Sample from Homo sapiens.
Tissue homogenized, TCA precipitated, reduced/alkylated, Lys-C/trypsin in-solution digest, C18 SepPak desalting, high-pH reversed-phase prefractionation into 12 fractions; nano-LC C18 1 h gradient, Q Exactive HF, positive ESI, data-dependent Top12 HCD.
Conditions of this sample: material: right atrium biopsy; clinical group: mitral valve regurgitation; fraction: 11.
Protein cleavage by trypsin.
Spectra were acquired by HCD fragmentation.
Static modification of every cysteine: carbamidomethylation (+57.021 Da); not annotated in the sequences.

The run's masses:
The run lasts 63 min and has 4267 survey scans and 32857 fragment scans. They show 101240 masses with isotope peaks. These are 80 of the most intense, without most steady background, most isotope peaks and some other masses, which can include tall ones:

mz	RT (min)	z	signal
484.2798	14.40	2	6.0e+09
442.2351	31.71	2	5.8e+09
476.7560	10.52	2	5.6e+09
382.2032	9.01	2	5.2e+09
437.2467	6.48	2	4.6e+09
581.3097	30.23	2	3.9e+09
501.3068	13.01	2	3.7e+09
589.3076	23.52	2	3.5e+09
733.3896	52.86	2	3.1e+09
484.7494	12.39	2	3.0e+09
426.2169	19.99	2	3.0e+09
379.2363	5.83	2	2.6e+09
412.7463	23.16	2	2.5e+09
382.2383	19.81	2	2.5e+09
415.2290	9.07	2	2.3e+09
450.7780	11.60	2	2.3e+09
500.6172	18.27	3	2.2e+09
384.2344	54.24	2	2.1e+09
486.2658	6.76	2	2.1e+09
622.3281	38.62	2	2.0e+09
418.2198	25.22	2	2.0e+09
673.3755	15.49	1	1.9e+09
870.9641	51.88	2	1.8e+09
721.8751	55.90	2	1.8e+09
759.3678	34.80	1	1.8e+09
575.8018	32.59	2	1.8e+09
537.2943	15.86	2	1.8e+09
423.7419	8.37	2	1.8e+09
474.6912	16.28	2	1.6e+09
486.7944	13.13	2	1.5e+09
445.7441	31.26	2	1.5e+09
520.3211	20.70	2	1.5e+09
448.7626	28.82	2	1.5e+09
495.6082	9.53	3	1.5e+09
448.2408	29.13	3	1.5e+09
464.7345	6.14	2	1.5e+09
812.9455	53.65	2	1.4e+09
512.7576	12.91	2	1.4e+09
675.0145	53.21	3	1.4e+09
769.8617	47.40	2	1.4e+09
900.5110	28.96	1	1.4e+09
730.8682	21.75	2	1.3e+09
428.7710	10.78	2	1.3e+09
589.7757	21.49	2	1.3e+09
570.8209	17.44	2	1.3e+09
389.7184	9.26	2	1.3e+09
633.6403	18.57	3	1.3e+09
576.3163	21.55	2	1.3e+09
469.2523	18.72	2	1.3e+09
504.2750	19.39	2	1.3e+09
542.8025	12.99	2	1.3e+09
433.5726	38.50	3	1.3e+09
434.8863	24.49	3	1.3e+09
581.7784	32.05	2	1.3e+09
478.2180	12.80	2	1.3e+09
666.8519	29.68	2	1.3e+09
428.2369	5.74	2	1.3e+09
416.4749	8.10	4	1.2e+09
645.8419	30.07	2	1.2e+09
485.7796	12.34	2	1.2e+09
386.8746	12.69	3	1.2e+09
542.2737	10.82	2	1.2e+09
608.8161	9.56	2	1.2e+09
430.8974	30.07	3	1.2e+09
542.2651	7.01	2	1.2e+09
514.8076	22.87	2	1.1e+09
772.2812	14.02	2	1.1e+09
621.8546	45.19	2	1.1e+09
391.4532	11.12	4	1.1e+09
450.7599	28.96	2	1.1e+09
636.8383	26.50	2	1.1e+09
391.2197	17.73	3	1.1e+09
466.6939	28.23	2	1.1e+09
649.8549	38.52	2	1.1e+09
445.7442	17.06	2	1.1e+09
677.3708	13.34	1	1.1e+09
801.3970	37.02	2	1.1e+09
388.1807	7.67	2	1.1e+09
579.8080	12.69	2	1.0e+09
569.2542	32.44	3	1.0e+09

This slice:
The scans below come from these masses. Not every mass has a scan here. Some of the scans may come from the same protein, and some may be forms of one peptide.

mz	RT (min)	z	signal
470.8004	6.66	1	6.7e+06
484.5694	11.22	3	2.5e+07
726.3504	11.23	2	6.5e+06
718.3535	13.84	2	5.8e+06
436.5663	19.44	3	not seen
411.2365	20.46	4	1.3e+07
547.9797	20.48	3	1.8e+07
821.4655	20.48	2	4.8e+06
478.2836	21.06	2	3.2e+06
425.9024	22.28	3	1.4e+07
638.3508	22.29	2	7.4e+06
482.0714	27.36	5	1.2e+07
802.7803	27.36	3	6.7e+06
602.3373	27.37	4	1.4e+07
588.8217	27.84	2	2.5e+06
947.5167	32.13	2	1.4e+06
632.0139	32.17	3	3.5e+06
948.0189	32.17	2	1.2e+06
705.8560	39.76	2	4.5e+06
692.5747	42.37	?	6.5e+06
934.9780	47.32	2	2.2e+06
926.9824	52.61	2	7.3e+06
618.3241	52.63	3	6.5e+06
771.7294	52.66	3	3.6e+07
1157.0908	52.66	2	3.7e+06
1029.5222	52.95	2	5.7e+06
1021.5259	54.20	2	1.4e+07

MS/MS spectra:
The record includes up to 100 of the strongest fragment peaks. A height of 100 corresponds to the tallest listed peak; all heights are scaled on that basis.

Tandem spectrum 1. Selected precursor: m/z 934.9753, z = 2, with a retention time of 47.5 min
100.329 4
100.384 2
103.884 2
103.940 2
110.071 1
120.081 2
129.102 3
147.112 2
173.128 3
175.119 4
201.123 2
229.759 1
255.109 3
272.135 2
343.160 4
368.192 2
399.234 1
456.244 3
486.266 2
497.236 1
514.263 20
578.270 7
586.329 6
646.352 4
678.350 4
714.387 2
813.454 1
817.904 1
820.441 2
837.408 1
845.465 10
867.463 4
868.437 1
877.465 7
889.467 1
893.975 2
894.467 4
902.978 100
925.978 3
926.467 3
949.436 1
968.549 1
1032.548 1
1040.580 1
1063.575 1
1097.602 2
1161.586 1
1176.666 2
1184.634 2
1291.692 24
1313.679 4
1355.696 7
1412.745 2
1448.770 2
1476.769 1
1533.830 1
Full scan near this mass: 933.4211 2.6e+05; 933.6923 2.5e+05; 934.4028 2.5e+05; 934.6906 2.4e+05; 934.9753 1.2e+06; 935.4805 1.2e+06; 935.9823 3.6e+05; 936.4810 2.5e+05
Best match: DRLEPPELILDANM(ox)AR
Match confidence: firm
Protein: Titin (TTN, Q8WZ42)
Fragment assignments:
902.98 precursor-CH4SO 2+
1291.69 b11
514.26 b4
845.47 y15-CH4SO 2+
1355.70 y12
877.47 y15 2+
578.27 y5
646.35 b11 2+
175.12 y1
678.35 y12 2+
926.47 precursor-NH3 2+
255.11 b2-NH3
925.98 precursor-H2O 2+
486.27 a4
272.14 b2
368.19 b3-NH3
1448.77 a13
1176.67 b10
837.41 b7
1533.83 y14-CH4SO
1063.58 b9
399.23 RLE internal
1476.77 b13
497.24 b4-NH3
968.55 y9-CH4SO
1032.55 y9
1161.59 y10

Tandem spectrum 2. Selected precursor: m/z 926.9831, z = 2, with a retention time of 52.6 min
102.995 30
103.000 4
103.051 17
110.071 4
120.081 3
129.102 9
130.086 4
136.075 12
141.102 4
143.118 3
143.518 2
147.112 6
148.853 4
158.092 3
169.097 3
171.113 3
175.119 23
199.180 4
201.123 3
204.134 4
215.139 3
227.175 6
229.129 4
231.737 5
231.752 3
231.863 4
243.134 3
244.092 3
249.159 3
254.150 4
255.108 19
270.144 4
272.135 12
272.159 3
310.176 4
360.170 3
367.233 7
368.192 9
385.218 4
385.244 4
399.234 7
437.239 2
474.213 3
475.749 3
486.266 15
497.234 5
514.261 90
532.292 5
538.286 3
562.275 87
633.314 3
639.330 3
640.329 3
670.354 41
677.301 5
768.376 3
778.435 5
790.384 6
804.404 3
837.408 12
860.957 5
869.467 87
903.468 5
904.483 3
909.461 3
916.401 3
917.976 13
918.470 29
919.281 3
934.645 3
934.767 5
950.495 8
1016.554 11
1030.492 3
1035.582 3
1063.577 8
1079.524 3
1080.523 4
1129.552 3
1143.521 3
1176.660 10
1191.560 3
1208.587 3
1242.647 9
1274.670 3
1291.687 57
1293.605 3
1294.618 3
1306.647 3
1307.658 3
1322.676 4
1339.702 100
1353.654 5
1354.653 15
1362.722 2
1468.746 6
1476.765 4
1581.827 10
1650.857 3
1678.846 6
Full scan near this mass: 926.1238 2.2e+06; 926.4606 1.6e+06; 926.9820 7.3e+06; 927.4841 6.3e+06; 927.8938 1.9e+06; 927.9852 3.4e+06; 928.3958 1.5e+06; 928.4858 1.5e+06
Relative to scan 1, this peptide measures about 15.98 Da lighter. The peaks in common include scan 1's b2, b4, b7, b9, b10, b11, b13 and y1. Moved by the same mass, divided by the ion's charge: scan 1's y5 to 562.28, y9 to 1016.55, y12 to 1339.70, y12 2+ to 670.35, y15 2+ to 869.47.
Best match: DRLEPPELILDANMAR
Match confidence: firm
Protein: Titin (TTN, Q8WZ42)
Fragment assignments:
1339.70 y12
514.26 b4
869.47 y15 2+
562.28 y5
1291.69 b11
670.35 y12 2+
918.47 precursor-NH3 2+
175.12 y1
255.11 b2-NH3
486.27 a4
917.98 precursor-H2O 2+
837.41 b7
272.14 b2
1016.55 y9
1176.66 b10
1581.83 y14
368.19 b3-NH3
1242.65 y11
1063.58 b9
950.50 b8
399.23 RLE internal
1678.85 b15
1468.75 y13
790.38 y7
227.18 LI internal
677.30 y6
860.96 y15-NH3 2+
532.29 b9 2+
903.47 y8
497.23 b4-NH3
1476.77 b13
199.18 LI-CO internal
1322.68 y12-NH3
385.22 b3
229.13 y2-NH3
475.75 b8 2+
1650.86 a15
360.17 y3-NH3
804.40 b14 2+
474.21 y4-NH3
1274.67 b11-NH3
1035.58 a9
158.09 y1-NH3
243.13 LE internal
215.14 LE-CO internal
1362.72 b12
437.24 LEPP internal

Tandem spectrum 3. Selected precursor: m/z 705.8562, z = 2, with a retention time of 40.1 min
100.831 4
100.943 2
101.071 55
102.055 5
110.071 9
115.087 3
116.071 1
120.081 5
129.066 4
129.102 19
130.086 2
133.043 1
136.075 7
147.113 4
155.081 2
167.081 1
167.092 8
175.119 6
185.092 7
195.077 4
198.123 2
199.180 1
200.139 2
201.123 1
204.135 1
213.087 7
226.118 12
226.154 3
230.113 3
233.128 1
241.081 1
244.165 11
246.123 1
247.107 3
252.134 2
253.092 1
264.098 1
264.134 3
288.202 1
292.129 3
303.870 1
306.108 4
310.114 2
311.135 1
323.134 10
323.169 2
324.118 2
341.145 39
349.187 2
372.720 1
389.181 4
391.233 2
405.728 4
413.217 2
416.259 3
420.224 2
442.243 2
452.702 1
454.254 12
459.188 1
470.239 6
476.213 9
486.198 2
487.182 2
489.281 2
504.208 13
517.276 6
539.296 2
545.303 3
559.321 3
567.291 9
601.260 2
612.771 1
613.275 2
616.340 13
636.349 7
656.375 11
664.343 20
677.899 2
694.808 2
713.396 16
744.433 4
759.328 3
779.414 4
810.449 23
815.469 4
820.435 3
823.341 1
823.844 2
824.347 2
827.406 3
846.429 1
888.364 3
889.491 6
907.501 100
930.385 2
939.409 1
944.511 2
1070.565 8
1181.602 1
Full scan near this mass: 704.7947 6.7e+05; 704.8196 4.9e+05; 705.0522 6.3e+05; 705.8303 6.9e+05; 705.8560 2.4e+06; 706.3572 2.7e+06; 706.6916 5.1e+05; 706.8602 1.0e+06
Best match: DPQYPPGPPAFPK
Match confidence: firm
Protein: Titin (TTN, Q8WZ42)
Fragment assignments:
907.50 y9
101.07 Q immonium
341.15 b3
810.45 y8
129.10 y1-H2O
713.40 y7
504.21 b4
226.12 PQ internal
454.25 y9 2+
656.38 y6
244.17 y2
323.13 b3-H2O
567.29 PGPPAF internal
476.21 a4
1070.57 y10
213.09 b2
136.08 Y immonium
185.09 a2
517.28 PPGPPA internal
120.08 F immonium
147.11 y1
389.18 PQY internal
195.08 b2-H2O
405.73 y8 2+
264.13 QY-CO internal
292.13 QY internal
226.15 y2-H2O
559.32 y5
130.09 y1-NH3
323.17 GPPA internal
391.23 y3
252.13 PPG internal
155.08 PG internal
324.12 b3-NH3
486.20 b4-H2O
198.12 PQ-CO internal
487.18 b4-NH3
601.26 b5
413.22 PPAF internal
420.22 PGPPA internal
349.19 PPGP internal
1181.60 y11-NH3

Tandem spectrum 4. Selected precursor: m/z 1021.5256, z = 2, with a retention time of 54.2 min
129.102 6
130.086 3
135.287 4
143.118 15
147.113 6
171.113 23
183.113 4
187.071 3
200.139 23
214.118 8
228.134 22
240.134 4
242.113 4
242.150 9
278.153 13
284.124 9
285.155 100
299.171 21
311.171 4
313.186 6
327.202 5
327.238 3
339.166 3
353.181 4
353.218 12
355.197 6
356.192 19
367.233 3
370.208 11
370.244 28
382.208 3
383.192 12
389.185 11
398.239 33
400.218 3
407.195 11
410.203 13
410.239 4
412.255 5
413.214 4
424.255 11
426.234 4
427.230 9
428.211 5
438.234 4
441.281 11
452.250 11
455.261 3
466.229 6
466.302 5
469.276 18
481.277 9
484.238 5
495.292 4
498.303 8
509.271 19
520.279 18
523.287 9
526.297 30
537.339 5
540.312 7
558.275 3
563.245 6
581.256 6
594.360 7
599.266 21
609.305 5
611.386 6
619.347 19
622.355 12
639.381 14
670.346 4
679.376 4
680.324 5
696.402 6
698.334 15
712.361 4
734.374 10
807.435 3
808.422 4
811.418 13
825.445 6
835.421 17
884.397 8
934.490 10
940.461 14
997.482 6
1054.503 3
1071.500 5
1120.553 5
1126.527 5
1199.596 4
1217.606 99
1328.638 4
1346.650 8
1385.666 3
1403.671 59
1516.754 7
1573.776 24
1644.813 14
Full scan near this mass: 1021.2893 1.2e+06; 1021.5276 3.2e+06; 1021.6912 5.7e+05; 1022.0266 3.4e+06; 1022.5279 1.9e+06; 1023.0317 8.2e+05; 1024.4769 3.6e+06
Best match: AVNIAGIGEPGEVTDVIEMK
Match confidence: firm
Protein: Titin (TTN, Q8WZ42)
Fragment assignments:
285.16 b3
1217.61 y11
1403.67 y13
398.24 b4
526.30 b6
370.24 a4
1573.78 y15
171.11 b2
200.14 NI-CO internal
228.13 NI internal
599.27 PGEVTD internal
299.17 NIA internal
356.19 NIAG internal
509.27 b6-NH3
619.35 y5
520.28 y4
469.28 b5
835.42 y7
143.12 a2
639.38 b7
1644.81 y16
278.15 y2
383.19 PGEV internal
622.36 b7-NH3
441.28 a5
452.25 b5-NH3
389.19 y3-H2O
407.20 y3
734.37 y6
934.49 y8
242.15 IAG internal
284.12 GEP internal
1346.65 y12
214.12 VN internal
498.30 a6
1516.75 y14
147.11 y1
611.39 a7
129.10 y1-H2O
825.45 b9
696.40 b8
1120.55 y10
609.31 y11 2+
327.20 VNI internal
484.24 PGEVT internal
1199.60 y11-H2O
1328.64 y12-H2O
808.42 b9-NH3
679.38 b8-NH3
1385.67 y13-H2O
187.07 GE internal
807.44 b9-H2O
130.09 y1-NH3

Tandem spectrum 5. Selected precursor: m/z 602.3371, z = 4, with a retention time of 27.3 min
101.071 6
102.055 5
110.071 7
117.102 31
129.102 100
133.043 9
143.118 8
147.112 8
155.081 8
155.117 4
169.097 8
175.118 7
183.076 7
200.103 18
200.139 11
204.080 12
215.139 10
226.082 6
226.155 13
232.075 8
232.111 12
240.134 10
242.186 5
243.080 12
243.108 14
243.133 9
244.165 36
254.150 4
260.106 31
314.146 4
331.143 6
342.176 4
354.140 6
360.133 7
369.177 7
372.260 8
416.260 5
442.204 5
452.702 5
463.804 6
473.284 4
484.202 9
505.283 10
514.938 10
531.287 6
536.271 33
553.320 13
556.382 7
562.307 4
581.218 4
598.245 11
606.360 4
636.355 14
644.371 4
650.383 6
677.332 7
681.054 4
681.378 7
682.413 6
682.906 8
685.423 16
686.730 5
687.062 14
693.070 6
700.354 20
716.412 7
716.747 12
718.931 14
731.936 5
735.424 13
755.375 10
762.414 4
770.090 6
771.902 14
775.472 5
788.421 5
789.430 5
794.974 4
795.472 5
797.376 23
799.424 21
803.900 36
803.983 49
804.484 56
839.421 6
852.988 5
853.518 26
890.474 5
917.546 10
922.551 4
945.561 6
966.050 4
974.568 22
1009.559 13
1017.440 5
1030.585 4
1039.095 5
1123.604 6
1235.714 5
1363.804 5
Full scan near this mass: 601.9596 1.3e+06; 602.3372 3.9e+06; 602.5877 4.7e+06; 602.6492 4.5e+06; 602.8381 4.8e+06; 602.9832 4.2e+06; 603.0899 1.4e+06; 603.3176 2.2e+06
Best match: VCAQNQVGIGRPAELKEAIKPK
Match confidence: firm
Protein: Titin (TTN, Q8WZ42)
Fragment assignments:
129.10 y1-H2O
804.48 y15 2+ M+1
803.98 y15 2+
244.17 y2
260.11 b2
853.52 y16 2+
974.57 y18 2+
685.42 y6
718.93 y13 2+
226.16 y2-H2O
232.11 a2
716.75 y20 3+ M+1
917.55 y17 2+
133.04 C(cam) immonium
372.26 y3
147.11 y1
360.13 CAQ internal
556.38 y5
716.41 y20 3+
101.07 Q immonium
463.80 y8 2+
331.14 b3
102.06 E immonium
795.47 y15-NH3 2+
775.47 y14 2+
442.20 AQNQ internal
314.15 AQN internal
966.05 y18-NH3 2+
342.18 NQV internal
794.97 y15-H2O 2+

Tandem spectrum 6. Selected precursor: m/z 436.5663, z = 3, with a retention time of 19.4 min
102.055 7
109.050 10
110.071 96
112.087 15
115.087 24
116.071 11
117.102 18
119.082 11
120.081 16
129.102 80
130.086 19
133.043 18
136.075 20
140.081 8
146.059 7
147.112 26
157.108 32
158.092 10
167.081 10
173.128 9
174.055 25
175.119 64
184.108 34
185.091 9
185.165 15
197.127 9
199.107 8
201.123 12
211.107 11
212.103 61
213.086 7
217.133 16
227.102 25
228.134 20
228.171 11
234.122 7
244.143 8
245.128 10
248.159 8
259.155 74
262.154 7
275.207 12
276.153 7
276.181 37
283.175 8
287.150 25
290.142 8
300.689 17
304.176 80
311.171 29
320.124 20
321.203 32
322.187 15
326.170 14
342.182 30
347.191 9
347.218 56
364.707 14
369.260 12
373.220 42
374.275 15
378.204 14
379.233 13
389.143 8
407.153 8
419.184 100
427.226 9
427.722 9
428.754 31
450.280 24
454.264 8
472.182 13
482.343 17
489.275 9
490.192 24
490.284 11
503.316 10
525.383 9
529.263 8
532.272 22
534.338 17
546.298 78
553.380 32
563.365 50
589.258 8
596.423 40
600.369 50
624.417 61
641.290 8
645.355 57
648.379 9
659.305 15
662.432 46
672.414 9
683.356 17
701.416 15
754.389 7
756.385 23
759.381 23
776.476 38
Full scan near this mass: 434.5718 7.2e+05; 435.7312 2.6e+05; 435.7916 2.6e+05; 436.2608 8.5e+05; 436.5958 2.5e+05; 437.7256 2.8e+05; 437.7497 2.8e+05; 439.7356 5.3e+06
Best match: TW(diox)STVTPEVKK
Match confidence: tentative
Protein: Titin (TTN, Q8WZ42), if the peptide is right
Fragment assignments:
129.10 y1-H2O
600.37 y5
147.11 y1
490.19 b4-H2O
320.12 b2
130.09 y1-NH3
300.69 y5 2+
701.42 y6
374.28 y3
275.21 y2
503.32 y4
589.26 b5-H2O
407.15 b3
389.14 b3-H2O
102.06 E immonium

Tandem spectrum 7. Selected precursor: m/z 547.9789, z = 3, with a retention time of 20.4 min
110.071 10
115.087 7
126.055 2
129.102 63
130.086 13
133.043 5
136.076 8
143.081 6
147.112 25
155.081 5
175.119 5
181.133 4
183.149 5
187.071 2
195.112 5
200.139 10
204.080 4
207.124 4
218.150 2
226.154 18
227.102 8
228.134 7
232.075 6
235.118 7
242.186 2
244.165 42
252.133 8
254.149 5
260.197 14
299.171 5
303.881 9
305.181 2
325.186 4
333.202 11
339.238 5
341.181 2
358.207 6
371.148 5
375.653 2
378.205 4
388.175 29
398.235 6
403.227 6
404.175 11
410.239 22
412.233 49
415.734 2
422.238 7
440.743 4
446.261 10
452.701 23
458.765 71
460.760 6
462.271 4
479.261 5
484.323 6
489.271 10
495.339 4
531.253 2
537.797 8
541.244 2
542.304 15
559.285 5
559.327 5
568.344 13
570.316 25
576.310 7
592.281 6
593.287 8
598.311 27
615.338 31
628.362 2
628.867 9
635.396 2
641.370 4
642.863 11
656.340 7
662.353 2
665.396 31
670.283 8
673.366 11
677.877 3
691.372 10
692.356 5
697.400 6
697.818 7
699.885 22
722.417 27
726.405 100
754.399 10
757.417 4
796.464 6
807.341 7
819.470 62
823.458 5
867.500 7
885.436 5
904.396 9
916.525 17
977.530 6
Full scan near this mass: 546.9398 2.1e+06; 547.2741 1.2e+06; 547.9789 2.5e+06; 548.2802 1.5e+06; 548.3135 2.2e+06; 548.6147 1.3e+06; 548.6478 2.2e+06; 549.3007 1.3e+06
Best match: ACRPIKPPGPPINPK
Match confidence: firm
Protein: Titin (TTN, Q8WZ42)
Fragment assignments:
726.41 b6
458.77 y9 2+
129.10 y1-H2O
819.47 y8
412.23 b7 2+
244.17 y2
665.40 y6
388.18 b3
598.31 b5
722.42 y7
147.11 y1
570.32 a5
410.24 y8 2+
699.89 b13 2+
226.15 y2-H2O
916.53 y9
542.30 precursor-NH3 3+
130.09 y1-NH3
568.34 y5
642.86 b12 2+
333.20 y6 2+
691.37 b13-NH3 2+
489.27 b9 2+
252.13 PPG internal
537.80 b10 2+
422.24 PPIN internal
576.31 PGPPIN internal
977.53 b9
232.08 b2
460.76 b8 2+
358.21 y3
403.23 b7-H2O 2+
155.08 PG internal
823.46 b7
133.04 C(cam) immonium
339.24 PIK internal
371.15 b3-NH3
195.11 PP internal
495.34 RPIK internal
204.08 a2
325.19 PIN internal
462.27 PGPPI internal
242.19 IK internal
341.18 y3-NH3
Likely co-fragmented peptide: NLAVSQVVHK/2 at m/z 547.82, with b2 228.13, b3 299.17, y6 697.40, y7 796.46, y8 867.50

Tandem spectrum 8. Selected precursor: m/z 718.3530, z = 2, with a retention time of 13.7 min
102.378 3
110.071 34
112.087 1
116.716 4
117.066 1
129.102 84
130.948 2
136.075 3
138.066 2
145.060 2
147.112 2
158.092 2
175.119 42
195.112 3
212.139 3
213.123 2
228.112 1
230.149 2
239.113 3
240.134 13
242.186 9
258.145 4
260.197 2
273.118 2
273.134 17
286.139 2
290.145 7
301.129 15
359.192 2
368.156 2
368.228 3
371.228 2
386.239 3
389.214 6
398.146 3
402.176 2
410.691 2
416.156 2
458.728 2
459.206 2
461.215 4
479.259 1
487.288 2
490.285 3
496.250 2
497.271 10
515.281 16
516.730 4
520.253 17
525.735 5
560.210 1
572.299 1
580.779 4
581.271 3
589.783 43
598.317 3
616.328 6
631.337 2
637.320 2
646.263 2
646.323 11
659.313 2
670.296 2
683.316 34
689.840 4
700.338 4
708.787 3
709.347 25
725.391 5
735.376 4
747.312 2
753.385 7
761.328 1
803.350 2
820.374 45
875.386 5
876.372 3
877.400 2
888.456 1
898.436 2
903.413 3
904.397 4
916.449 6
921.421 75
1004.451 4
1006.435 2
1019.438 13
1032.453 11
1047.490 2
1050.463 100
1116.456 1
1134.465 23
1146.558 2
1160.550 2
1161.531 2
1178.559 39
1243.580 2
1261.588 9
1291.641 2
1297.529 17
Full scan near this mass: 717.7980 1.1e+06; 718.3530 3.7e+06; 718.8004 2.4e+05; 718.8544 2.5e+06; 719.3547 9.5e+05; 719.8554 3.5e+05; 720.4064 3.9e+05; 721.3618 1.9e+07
Best match: GSIKETHYMVDR
Match confidence: firm
Protein: Titin (TTN, Q8WZ42)
Fragment assignments:
1050.46 y8
921.42 y7
820.37 y6
589.78 y9 2+
175.12 y1
1178.56 y9
110.07 H immonium
683.32 y5
709.35 precursor-H2O 2+
520.25 y4
273.13 HY-CO internal
515.28 b5
301.13 HY internal
240.13 b3-H2O
646.32 y10 2+
1032.45 y8-H2O
497.27 b5-H2O
242.19 IK internal
1261.59 b11
753.39 b7
290.15 y2
616.33 b6
389.21 y3
916.45 b8
725.39 a7
525.74 y8 2+
461.22 y7 2+
689.84 y11 2+
516.73 y8-H2O 2+
904.40 y7-NH3
580.78 y9-H2O 2+
735.38 b7-H2O
258.15 b3
903.41 y7-H2O
136.08 Y immonium
581.27 y9-NH3 2+
598.32 b6-H2O
239.11 TH internal
386.24 b4
368.23 b4-H2O
1160.55 y9-H2O
359.19 KET internal
1047.49 b9
637.32 y10-H2O 2+
1146.56 b10
1243.58 b11-H2O
487.29 a5
410.69 y6 2+
368.16 ETH internal
273.12 y2-NH3
496.25 KETH internal
898.44 b8-H2O
402.18 y6-NH3 2+
803.35 y6-NH3
1291.64 y10
371.23 IKE internal
230.15 a3
145.06 b2
158.09 y1-NH3
1161.53 y9-NH3
458.73 b8 2+
117.07 a2
112.09 R-NH3 immonium
888.46 a8

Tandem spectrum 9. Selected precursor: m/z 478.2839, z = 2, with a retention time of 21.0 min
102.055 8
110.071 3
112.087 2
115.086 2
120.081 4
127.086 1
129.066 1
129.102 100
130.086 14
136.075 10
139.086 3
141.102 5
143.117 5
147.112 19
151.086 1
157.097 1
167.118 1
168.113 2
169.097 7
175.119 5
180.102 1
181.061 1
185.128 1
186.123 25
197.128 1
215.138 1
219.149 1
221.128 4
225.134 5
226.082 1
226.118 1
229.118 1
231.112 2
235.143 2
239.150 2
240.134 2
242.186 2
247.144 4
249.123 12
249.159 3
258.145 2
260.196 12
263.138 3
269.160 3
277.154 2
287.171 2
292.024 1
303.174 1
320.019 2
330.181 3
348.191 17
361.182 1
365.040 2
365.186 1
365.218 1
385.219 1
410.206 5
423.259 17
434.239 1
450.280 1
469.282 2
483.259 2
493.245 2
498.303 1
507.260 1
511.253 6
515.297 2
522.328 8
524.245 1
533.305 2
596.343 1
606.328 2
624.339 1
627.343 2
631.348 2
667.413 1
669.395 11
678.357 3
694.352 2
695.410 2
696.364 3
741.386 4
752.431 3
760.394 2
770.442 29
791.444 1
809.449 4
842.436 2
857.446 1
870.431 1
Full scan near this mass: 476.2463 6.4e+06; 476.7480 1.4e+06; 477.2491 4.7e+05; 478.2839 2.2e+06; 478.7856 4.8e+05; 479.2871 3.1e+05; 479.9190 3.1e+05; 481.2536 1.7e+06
Best match: GKTFVYLK
Match confidence: firm
Protein: Titin (TTN, Q8WZ42)
Fragment assignments:
129.10 y1-H2O
770.44 y6
186.12 b2
147.11 y1
348.19 TFV internal
423.26 y3
130.09 y1-NH3
249.12 TF internal
260.20 y2
669.40 y5
136.08 Y immonium
522.33 y4
169.10 b2-NH3
511.25 TFVY internal
410.21 FVY internal
809.45 b7
120.08 F immonium
221.13 TF-CO internal
247.14 FV internal
330.18 TFV-H2O internal
249.16 YL-CO internal
269.16 b3-H2O
752.43 y6-H2O
678.36 b6-H2O
263.14 VY internal
696.36 b6
287.17 b3
469.28 precursor-H2O 2+
231.11 TF-H2O internal
168.11 b2-H2O
242.19 y2-H2O
533.31 b5
277.15 YL internal
235.14 VY-CO internal
515.30 b5-H2O
434.24 b4
791.44 b7-H2O
219.15 FV-CO internal

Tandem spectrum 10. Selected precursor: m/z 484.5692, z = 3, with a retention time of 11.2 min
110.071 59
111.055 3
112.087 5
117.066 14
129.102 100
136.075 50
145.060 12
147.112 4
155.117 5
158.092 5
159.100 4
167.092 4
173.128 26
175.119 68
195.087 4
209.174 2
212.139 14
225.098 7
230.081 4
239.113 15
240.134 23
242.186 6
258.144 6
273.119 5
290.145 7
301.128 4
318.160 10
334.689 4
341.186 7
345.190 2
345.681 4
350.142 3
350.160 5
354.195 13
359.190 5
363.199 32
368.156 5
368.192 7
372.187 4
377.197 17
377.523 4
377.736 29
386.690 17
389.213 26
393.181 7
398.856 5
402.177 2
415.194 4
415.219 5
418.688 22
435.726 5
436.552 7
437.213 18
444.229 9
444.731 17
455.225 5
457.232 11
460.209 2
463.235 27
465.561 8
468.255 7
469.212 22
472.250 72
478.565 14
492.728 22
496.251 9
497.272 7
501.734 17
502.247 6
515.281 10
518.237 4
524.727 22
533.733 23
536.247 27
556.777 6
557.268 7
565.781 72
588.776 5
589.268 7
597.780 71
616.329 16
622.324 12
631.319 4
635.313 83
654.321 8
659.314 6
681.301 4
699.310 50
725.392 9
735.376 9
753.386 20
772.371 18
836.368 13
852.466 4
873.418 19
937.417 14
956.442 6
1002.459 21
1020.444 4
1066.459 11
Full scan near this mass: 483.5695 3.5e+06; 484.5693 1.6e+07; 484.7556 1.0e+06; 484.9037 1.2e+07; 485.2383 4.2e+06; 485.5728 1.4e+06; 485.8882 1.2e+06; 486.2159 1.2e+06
Against scan 8, this peptide measures about 15.99 Da heavier. Shared peaks include that scan's b2, b3, b5, b6, b7, y1, y2 and y3. Moved by the same mass, divided by the ion's charge: that scan's y4 to 536.25, y5 to 699.31, y6 to 836.37, y6 2+ to 418.69, y7 to 937.42.
Best match: GSIKETHYM(ox)VDR
Match confidence: firm
Protein: Titin (TTN, Q8WZ42)
Fragment assignments:
635.31 y5-CH4SO
472.25 y4-CH4SO
565.78 y9-CH4SO 2+
597.78 y9 2+
175.12 y1
110.07 H immonium
136.08 Y immonium
699.31 y5
536.25 y4
463.24 precursor-CH4SO 3+
389.21 y3
533.73 y8 2+
240.13 b3-H2O
469.21 y7 2+
524.73 y8-H2O 2+
418.69 y6 2+
1002.46 y8-CH4SO
753.39 b7
873.42 y7-CH4SO
437.21 y7-CH4SO 2+
772.37 y6-CH4SO
377.20 b7 2+
501.73 y8-CH4SO 2+
386.69 y6-CH4SO 2+
616.33 b6
239.11 TH internal
478.57 precursor-H2O 3+
117.07 a2
937.42 y7
836.37 y6
145.06 b2
622.32 y10-CH4SO 2+
1066.46 y8
318.16 y5-CH4SO 2+
515.28 b5
496.25 KETH internal
735.38 b7-H2O
725.39 a7
654.32 y10 2+
465.56 y11 3+
436.55 y10 3+
589.27 y9-NH3 2+
290.15 y2
497.27 b5-H2O
368.19 b7-H2O 2+
258.14 b3
242.19 IK internal
112.09 R-NH3 immonium
158.09 y1-NH3
368.16 ETH internal
350.16 y5 2+
273.12 y2-NH3
398.86 y9 3+
588.78 y9-H2O 2+
359.19 KET internal
681.30 y5-H2O
301.13 HY internal
518.24 y4-H2O
372.19 y3-NH3
350.14 ETH-H2O internal
402.18 THY internal
460.21 y7-H2O 2+

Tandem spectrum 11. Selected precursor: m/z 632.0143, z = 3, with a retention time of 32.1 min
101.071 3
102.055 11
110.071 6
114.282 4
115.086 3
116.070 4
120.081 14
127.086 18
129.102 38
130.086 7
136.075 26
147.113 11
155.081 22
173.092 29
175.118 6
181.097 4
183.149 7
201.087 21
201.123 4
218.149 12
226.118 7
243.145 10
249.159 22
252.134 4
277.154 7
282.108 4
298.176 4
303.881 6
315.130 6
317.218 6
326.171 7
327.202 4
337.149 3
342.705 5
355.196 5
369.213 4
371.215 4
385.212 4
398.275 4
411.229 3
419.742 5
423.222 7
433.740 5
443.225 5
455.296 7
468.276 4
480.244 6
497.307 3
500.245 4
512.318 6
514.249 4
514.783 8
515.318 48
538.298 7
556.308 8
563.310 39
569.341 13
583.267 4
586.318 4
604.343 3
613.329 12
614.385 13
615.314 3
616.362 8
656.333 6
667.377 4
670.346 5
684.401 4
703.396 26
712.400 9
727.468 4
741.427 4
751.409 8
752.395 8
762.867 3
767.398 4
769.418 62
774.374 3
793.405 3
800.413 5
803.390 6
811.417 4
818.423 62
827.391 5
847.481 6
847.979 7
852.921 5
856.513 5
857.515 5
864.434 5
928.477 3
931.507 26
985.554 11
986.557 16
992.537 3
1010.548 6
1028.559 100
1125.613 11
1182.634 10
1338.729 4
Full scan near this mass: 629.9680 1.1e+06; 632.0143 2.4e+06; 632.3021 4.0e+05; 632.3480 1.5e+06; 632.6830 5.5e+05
Best match: AENKIGVGPPLDSTPTVAK
Match confidence: firm
Protein: Titin (TTN, Q8WZ42)
Fragment assignments:
1028.56 y10
769.42 b8
818.42 y8
515.32 y5
563.31 y11 2+
129.10 y1-H2O
173.09 a2
703.40 y7
931.51 y9
249.16 y5-H2O 2+
155.08 GP internal
201.09 b2
127.09 GP-CO internal
613.33 b6
218.15 y2
147.11 y1
1125.61 y11
102.06 E immonium
1182.63 y12
243.15 NK internal
712.40 b7
616.36 y6
751.41 b8-H2O
514.78 y10 2+
556.31 b5
752.40 b8-NH3
423.22 PPLD internal
130.09 y1-NH3
538.30 b5-H2O
847.98 y17 2+ M+1
326.17 PLD internal
1010.55 y10-H2O
317.22 y3
315.13 b3
847.48 y17 2+
433.74 b9 2+
443.23 b4
800.41 y8-H2O
369.21 PTVA internal
741.43 a8
252.13 GPP internal
298.18 PTV internal
1338.73 y14
201.12 y2-NH3
514.25 PLDST internal
327.20 IGVG internal
684.40 a7
385.21 b8 2+
398.28 KIGV internal
497.31 y5-H2O

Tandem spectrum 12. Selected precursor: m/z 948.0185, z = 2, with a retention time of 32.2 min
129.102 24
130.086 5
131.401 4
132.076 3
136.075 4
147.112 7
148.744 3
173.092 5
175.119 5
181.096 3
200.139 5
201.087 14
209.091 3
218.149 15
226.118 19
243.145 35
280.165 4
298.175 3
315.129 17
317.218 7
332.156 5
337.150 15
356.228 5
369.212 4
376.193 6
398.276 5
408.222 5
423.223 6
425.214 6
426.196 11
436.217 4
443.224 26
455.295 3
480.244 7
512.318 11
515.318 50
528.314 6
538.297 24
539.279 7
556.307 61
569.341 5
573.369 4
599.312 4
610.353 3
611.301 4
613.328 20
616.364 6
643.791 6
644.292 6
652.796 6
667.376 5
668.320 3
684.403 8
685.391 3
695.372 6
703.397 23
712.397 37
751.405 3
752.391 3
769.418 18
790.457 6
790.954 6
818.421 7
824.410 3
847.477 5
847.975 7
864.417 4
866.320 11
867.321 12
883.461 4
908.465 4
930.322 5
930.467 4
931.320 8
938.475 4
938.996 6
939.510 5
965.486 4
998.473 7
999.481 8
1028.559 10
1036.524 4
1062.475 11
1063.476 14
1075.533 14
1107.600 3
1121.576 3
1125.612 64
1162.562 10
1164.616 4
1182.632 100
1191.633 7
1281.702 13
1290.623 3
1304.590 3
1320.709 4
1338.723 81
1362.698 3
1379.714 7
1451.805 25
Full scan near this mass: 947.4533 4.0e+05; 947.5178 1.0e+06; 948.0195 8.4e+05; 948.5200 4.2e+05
Best match: AENKIGVGPPLDSTPTVAK selected as M+1
Match confidence: firm
Protein: Titin (TTN, Q8WZ42)
Fragment assignments:
1182.63 y12
1338.72 y14
1125.61 y11
556.31 b5
515.32 y5
712.40 b7
243.15 NK internal
443.22 b4
1451.81 y15
538.30 b5-H2O
129.10 y1-H2O
703.40 y7
613.33 b6
769.42 b8
315.13 b3
218.15 y2
201.09 b2
1281.70 y13
426.20 b4-NH3
1028.56 y10
684.40 a7
818.42 y8
847.98 y17 2+ M+1
1379.71 b14
147.11 y1
539.28 b5-NH3
317.22 y3
1191.63 b12
616.36 y6
695.37 b7-NH3
939.00 precursor-NH3 2+
790.95 y16 2+ M+1
528.31 a5
425.21 b4-H2O
423.22 PPLD internal
790.46 y16 2+
398.28 KIGV internal
847.48 y17 2+
130.09 y1-NH3
173.09 a2
200.14 y2-H2O
356.23 NKI internal
280.17 PTV-H2O internal
1320.71 y14-H2O
611.30 PPLDST internal
369.21 PTVA internal
1164.62 y12-H2O
752.39 b8-NH3
751.41 b8-H2O
298.18 PTV internal
1107.60 y11-H2O
685.39 y7-H2O
1362.70 b14-NH3

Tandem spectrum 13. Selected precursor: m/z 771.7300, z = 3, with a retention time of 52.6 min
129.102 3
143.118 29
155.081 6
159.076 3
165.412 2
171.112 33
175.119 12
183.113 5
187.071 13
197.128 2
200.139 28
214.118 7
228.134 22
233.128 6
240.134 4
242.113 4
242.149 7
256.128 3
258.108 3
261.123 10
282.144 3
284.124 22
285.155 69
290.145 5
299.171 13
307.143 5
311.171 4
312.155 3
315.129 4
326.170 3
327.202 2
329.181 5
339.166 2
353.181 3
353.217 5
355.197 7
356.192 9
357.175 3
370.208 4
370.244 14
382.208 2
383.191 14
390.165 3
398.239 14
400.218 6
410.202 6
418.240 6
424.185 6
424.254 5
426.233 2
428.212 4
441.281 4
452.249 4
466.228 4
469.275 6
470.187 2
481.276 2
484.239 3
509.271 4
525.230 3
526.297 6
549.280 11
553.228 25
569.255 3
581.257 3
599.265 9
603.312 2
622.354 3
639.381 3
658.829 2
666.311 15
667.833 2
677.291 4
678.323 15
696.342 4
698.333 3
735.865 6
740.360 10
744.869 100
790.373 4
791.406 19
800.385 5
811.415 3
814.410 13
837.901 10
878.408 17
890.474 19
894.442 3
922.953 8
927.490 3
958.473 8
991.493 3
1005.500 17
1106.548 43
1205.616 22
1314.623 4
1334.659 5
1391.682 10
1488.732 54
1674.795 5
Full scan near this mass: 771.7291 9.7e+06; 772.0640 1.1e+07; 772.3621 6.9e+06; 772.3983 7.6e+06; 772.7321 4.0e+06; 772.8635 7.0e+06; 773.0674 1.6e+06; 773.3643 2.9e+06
Compared with scan 4, this peptide measures about 271.13 Da heavier. Recurring here: that scan's b2, b3, b4, b5, b6 and b7. Moved by the same mass: scan 4's y1 to 418.24 (y3 here), y2 to 549.28 (y4 here), y3 to 678.32 (y5 here), y4 to 791.41 (y6 here), y5 to 890.47 (y7 here).
Best match: AVNIAGIGEPGEVTDVIEMKDR
Match confidence: firm
Protein: Titin (TTN, Q8WZ42)
Fragment assignments:
744.87 y13 2+
285.16 b3
1488.73 y13
1106.55 y9
171.11 b2
143.12 a2
200.14 NI-CO internal
284.12 GEP internal
228.13 NI internal
1205.62 y10
791.41 y6
890.47 y7
1005.50 y8
678.32 y5
370.24 a4
398.24 b4
383.19 PGEV internal
299.17 NIA internal
187.07 GE internal
175.12 y1
549.28 y4
837.90 y15 2+
1391.68 y12
599.27 PGEVTD internal
356.19 NIAG internal
922.95 y17 2+
958.47 y18 2+
242.15 IAG internal
214.12 VN internal
735.87 y13-H2O 2+
155.08 PG internal
526.30 b6
418.24 y3
469.28 b5
1674.80 y15
1334.66 y11
800.39 y14-H2O 2+
290.15 y2
452.25 b5-NH3
509.27 b6-NH3
441.28 a5
696.34 y12 2+
357.18 GIGE internal
484.24 PGEVT internal
159.08 GE-CO internal
639.38 b7
894.44 y16 2+
622.35 b7-NH3
667.83 y11 2+
603.31 y10 2+
658.83 y11-H2O 2+
327.20 VNI internal

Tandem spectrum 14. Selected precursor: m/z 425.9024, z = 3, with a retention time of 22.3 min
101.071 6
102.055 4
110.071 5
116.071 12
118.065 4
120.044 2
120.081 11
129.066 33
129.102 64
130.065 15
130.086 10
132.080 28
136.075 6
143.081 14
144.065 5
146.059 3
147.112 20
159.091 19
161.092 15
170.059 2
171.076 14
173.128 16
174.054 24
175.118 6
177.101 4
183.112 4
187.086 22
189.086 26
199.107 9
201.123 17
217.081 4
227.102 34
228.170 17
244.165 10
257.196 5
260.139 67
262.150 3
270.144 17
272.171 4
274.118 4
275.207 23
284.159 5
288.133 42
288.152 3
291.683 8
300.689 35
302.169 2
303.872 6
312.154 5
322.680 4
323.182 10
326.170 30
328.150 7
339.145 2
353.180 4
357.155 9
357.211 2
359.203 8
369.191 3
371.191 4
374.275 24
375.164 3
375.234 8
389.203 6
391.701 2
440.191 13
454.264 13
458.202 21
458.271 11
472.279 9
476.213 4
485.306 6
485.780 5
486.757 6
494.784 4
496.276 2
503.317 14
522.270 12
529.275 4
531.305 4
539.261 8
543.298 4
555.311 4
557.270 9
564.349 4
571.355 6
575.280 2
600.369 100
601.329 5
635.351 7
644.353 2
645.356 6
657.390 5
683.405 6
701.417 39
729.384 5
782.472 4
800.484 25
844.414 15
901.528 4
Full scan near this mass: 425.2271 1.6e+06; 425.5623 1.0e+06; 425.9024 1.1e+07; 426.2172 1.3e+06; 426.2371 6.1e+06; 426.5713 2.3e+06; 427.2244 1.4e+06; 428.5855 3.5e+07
Best match: TWSTVTPEVKK
Match confidence: firm
Protein: Titin (TTN, Q8WZ42)
Fragment assignments:
600.37 y5
260.14 a2
129.10 y1-H2O
288.13 b2
701.42 y6
300.69 y5 2+
227.10 PE internal
326.17 PEV internal
189.09 ST internal
800.48 y7
374.28 y3
275.21 y2
458.20 b4-H2O
147.11 y1
159.09 W immonium
270.14 STV-H2O internal
228.17 VK internal
201.12 TV internal
173.13 TV-CO internal
161.09 ST-CO internal
171.08 ST-H2O internal
503.32 y4
454.26 PEVK internal
130.09 y1-NH3
199.11 TP internal
557.27 b5-H2O
357.16 b3-H2O
291.68 y5-H2O 2+
328.15 TPE internal
389.20 STVT internal
485.31 y4-H2O
683.41 y6-H2O
257.20 y2-H2O
284.16 TVT-H2O internal
485.78 y9-H2O 2+
476.21 b4
782.47 y7-H2O
901.53 y8
183.11 TV-H2O internal
494.78 y9 2+
274.12 WS internal
102.06 E immonium
375.16 b3
288.15 STV internal
575.28 b5
302.17 TVT internal
357.21 EVK internal

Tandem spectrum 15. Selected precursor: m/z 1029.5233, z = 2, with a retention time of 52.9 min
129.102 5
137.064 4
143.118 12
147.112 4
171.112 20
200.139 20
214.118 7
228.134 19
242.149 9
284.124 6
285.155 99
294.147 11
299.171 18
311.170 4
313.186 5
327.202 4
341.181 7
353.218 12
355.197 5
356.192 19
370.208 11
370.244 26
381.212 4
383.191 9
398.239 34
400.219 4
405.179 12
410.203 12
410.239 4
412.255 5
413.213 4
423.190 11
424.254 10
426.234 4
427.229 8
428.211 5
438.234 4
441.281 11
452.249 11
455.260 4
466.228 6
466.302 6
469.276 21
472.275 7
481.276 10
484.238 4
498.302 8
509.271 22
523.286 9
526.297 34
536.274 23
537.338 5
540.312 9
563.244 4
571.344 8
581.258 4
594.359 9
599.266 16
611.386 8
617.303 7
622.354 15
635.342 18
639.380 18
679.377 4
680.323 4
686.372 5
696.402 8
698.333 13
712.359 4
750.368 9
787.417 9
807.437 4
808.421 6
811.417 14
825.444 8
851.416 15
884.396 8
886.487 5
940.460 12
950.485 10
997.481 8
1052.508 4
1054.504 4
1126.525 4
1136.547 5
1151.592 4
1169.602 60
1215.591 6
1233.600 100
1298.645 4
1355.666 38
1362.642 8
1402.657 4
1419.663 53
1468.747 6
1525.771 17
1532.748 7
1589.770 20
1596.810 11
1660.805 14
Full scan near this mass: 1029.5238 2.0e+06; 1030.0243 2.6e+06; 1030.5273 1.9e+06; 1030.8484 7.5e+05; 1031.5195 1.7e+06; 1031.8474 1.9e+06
Against scan 4, the neutral mass is about 16.00 Da heavier. Shared peaks include scan 4's b3, b4, b5, b6, b7, b8, b9 and y1. Shifted by that mass: scan 4's y2 to 294.15, y3 to 423.19, y4 to 536.27, y5 to 635.34, y6 to 750.37.
Best match: AVNIAGIGEPGEVTDVIEM(ox)K
Match confidence: firm
Protein: Titin (TTN, Q8WZ42)
Fragment assignments:
1233.60 y11
285.16 b3
1169.60 y11-CH4SO
1419.66 y13
1355.67 y13-CH4SO
526.30 b6
398.24 b4
370.24 a4
536.27 y4
509.27 b6-NH3
469.28 b5
1589.77 y15
171.11 b2
200.14 NI-CO internal
228.13 NI internal
356.19 NIAG internal
639.38 b7
299.17 NIA internal
635.34 y5
1525.77 y15-CH4SO
599.27 PGEVTD internal
851.42 y7
622.35 b7-NH3
1660.81 y16
143.12 a2
405.18 y3-H2O
441.28 a5
294.15 y2
423.19 y3
1596.81 y16-CH4SO
452.25 b5-NH3
950.49 y8
750.37 y6
383.19 PGEV internal
787.42 y7-CH4SO
242.15 IAG internal
498.30 a6
825.44 b9
1362.64 y12
696.40 b8
571.34 y5-CH4SO
611.39 a7
617.30 y11 2+
1532.75 y14
472.28 y4-CH4SO
214.12 VN internal
1215.59 y11-H2O
808.42 b9-NH3
284.12 GEP internal
1468.75 y14-CH4SO
1136.55 y10
686.37 y6-CH4SO
129.10 y1-H2O
886.49 y8-CH4SO
484.24 PGEVT internal
327.20 VNI internal
807.44 b9-H2O
147.11 y1
1298.65 y12-CH4SO
381.21 b4-NH3
679.38 b8-NH3

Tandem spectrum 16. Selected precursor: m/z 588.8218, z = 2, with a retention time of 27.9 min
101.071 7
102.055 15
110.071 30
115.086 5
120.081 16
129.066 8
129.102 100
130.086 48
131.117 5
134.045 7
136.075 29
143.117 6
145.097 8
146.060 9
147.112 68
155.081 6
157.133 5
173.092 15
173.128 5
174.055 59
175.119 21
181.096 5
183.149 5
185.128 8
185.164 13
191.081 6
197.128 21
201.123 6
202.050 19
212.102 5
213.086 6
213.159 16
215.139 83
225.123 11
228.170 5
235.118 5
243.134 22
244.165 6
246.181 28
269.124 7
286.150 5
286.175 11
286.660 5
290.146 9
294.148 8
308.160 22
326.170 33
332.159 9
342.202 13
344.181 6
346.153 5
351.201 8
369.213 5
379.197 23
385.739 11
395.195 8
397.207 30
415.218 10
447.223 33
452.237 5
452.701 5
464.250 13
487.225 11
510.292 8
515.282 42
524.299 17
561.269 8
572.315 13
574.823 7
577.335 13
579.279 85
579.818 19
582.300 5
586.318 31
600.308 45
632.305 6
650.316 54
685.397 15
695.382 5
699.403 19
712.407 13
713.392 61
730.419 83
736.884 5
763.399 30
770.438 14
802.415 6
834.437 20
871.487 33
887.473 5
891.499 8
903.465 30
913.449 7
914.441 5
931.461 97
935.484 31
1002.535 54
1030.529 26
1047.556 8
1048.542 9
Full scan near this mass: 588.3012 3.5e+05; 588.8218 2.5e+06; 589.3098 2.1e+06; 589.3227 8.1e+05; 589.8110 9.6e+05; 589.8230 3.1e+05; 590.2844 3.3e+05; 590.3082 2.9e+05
Best match: ERNSLLW(diox)VK
Match confidence: tentative
Alternatives: ERNSILW(diox)VK - tentative
Leucine and isoleucine cannot be told apart here.
Protein: Titin (TTN, Q8WZ42)
Fragment assignments (top candidate):
129.10 y1-H2O
931.46 b7
147.11 y1
713.39 b6
1002.54 a8
130.09 y1-NH3
600.31 b5
447.22 y3-NH3
903.47 a7
246.18 y2
1030.53 b8
579.82 precursor-H2O 2+
524.30 y8 2+
685.40 a6
102.06 a1
464.25 y3
572.32 a5
577.34 y4
487.23 b4
891.50 y7
269.12 b2-NH3
913.45 b7-H2O
286.15 b2
695.38 b6-H2O
228.17 y2-H2O
914.44 b7-NH3
582.30 b5-H2O

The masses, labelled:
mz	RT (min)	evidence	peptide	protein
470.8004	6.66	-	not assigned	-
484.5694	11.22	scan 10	GSIKETHYM(ox)VDR	TTN
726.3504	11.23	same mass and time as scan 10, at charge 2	GSIKETHYM(ox)VDR	TTN
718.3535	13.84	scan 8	GSIKETHYMVDR	TTN
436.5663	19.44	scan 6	TW(diox)STVTPEVKK (only a guess)	TTN, if the peptide is right
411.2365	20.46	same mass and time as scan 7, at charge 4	ACRPIKPPGPPINPK	TTN
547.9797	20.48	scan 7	ACRPIKPPGPPINPK	TTN
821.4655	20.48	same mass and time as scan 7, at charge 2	ACRPIKPPGPPINPK	TTN
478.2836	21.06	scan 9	GKTFVYLK	TTN
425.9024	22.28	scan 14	TWSTVTPEVKK	TTN
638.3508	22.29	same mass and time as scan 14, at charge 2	TWSTVTPEVKK	TTN
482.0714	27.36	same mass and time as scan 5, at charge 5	VCAQNQVGIGRPAELKEAIKPK	TTN
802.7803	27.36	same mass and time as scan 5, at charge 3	VCAQNQVGIGRPAELKEAIKPK	TTN
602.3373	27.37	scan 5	VCAQNQVGIGRPAELKEAIKPK	TTN
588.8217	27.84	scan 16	ERNSLLW(diox)VK (I or L uncertain)	TTN
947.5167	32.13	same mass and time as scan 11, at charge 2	AENKIGVGPPLDSTPTVAK	TTN
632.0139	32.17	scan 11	AENKIGVGPPLDSTPTVAK	TTN
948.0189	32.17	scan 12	AENKIGVGPPLDSTPTVAK selected as M+1	TTN
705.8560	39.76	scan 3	DPQYPPGPPAFPK	TTN
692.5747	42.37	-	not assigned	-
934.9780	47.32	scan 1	DRLEPPELILDANM(ox)AR	TTN
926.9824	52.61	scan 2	DRLEPPELILDANMAR	TTN
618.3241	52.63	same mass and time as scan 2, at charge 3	DRLEPPELILDANMAR	TTN
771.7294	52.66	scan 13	AVNIAGIGEPGEVTDVIEMKDR	TTN
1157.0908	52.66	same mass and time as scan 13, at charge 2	AVNIAGIGEPGEVTDVIEMKDR	TTN
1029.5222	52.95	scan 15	AVNIAGIGEPGEVTDVIEM(ox)K	TTN
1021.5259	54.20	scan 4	AVNIAGIGEPGEVTDVIEMK	TTN

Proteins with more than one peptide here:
- Scans 1, 2, 3, 4, 5, 7, 8, 9, 10, 11, 12, 13, 14, 15 and 16: 11 peptides of Titin (TTN, Q8WZ42). These scans cover residues 17424-17445, 18138-18153, 18607-18625, 18724-18738, 19040-19047, 19080-19091, 19504-19525, 19671-19681, 20059-20067 and 20511-20523 of its 34350 residues. Scan 6 may belong here too.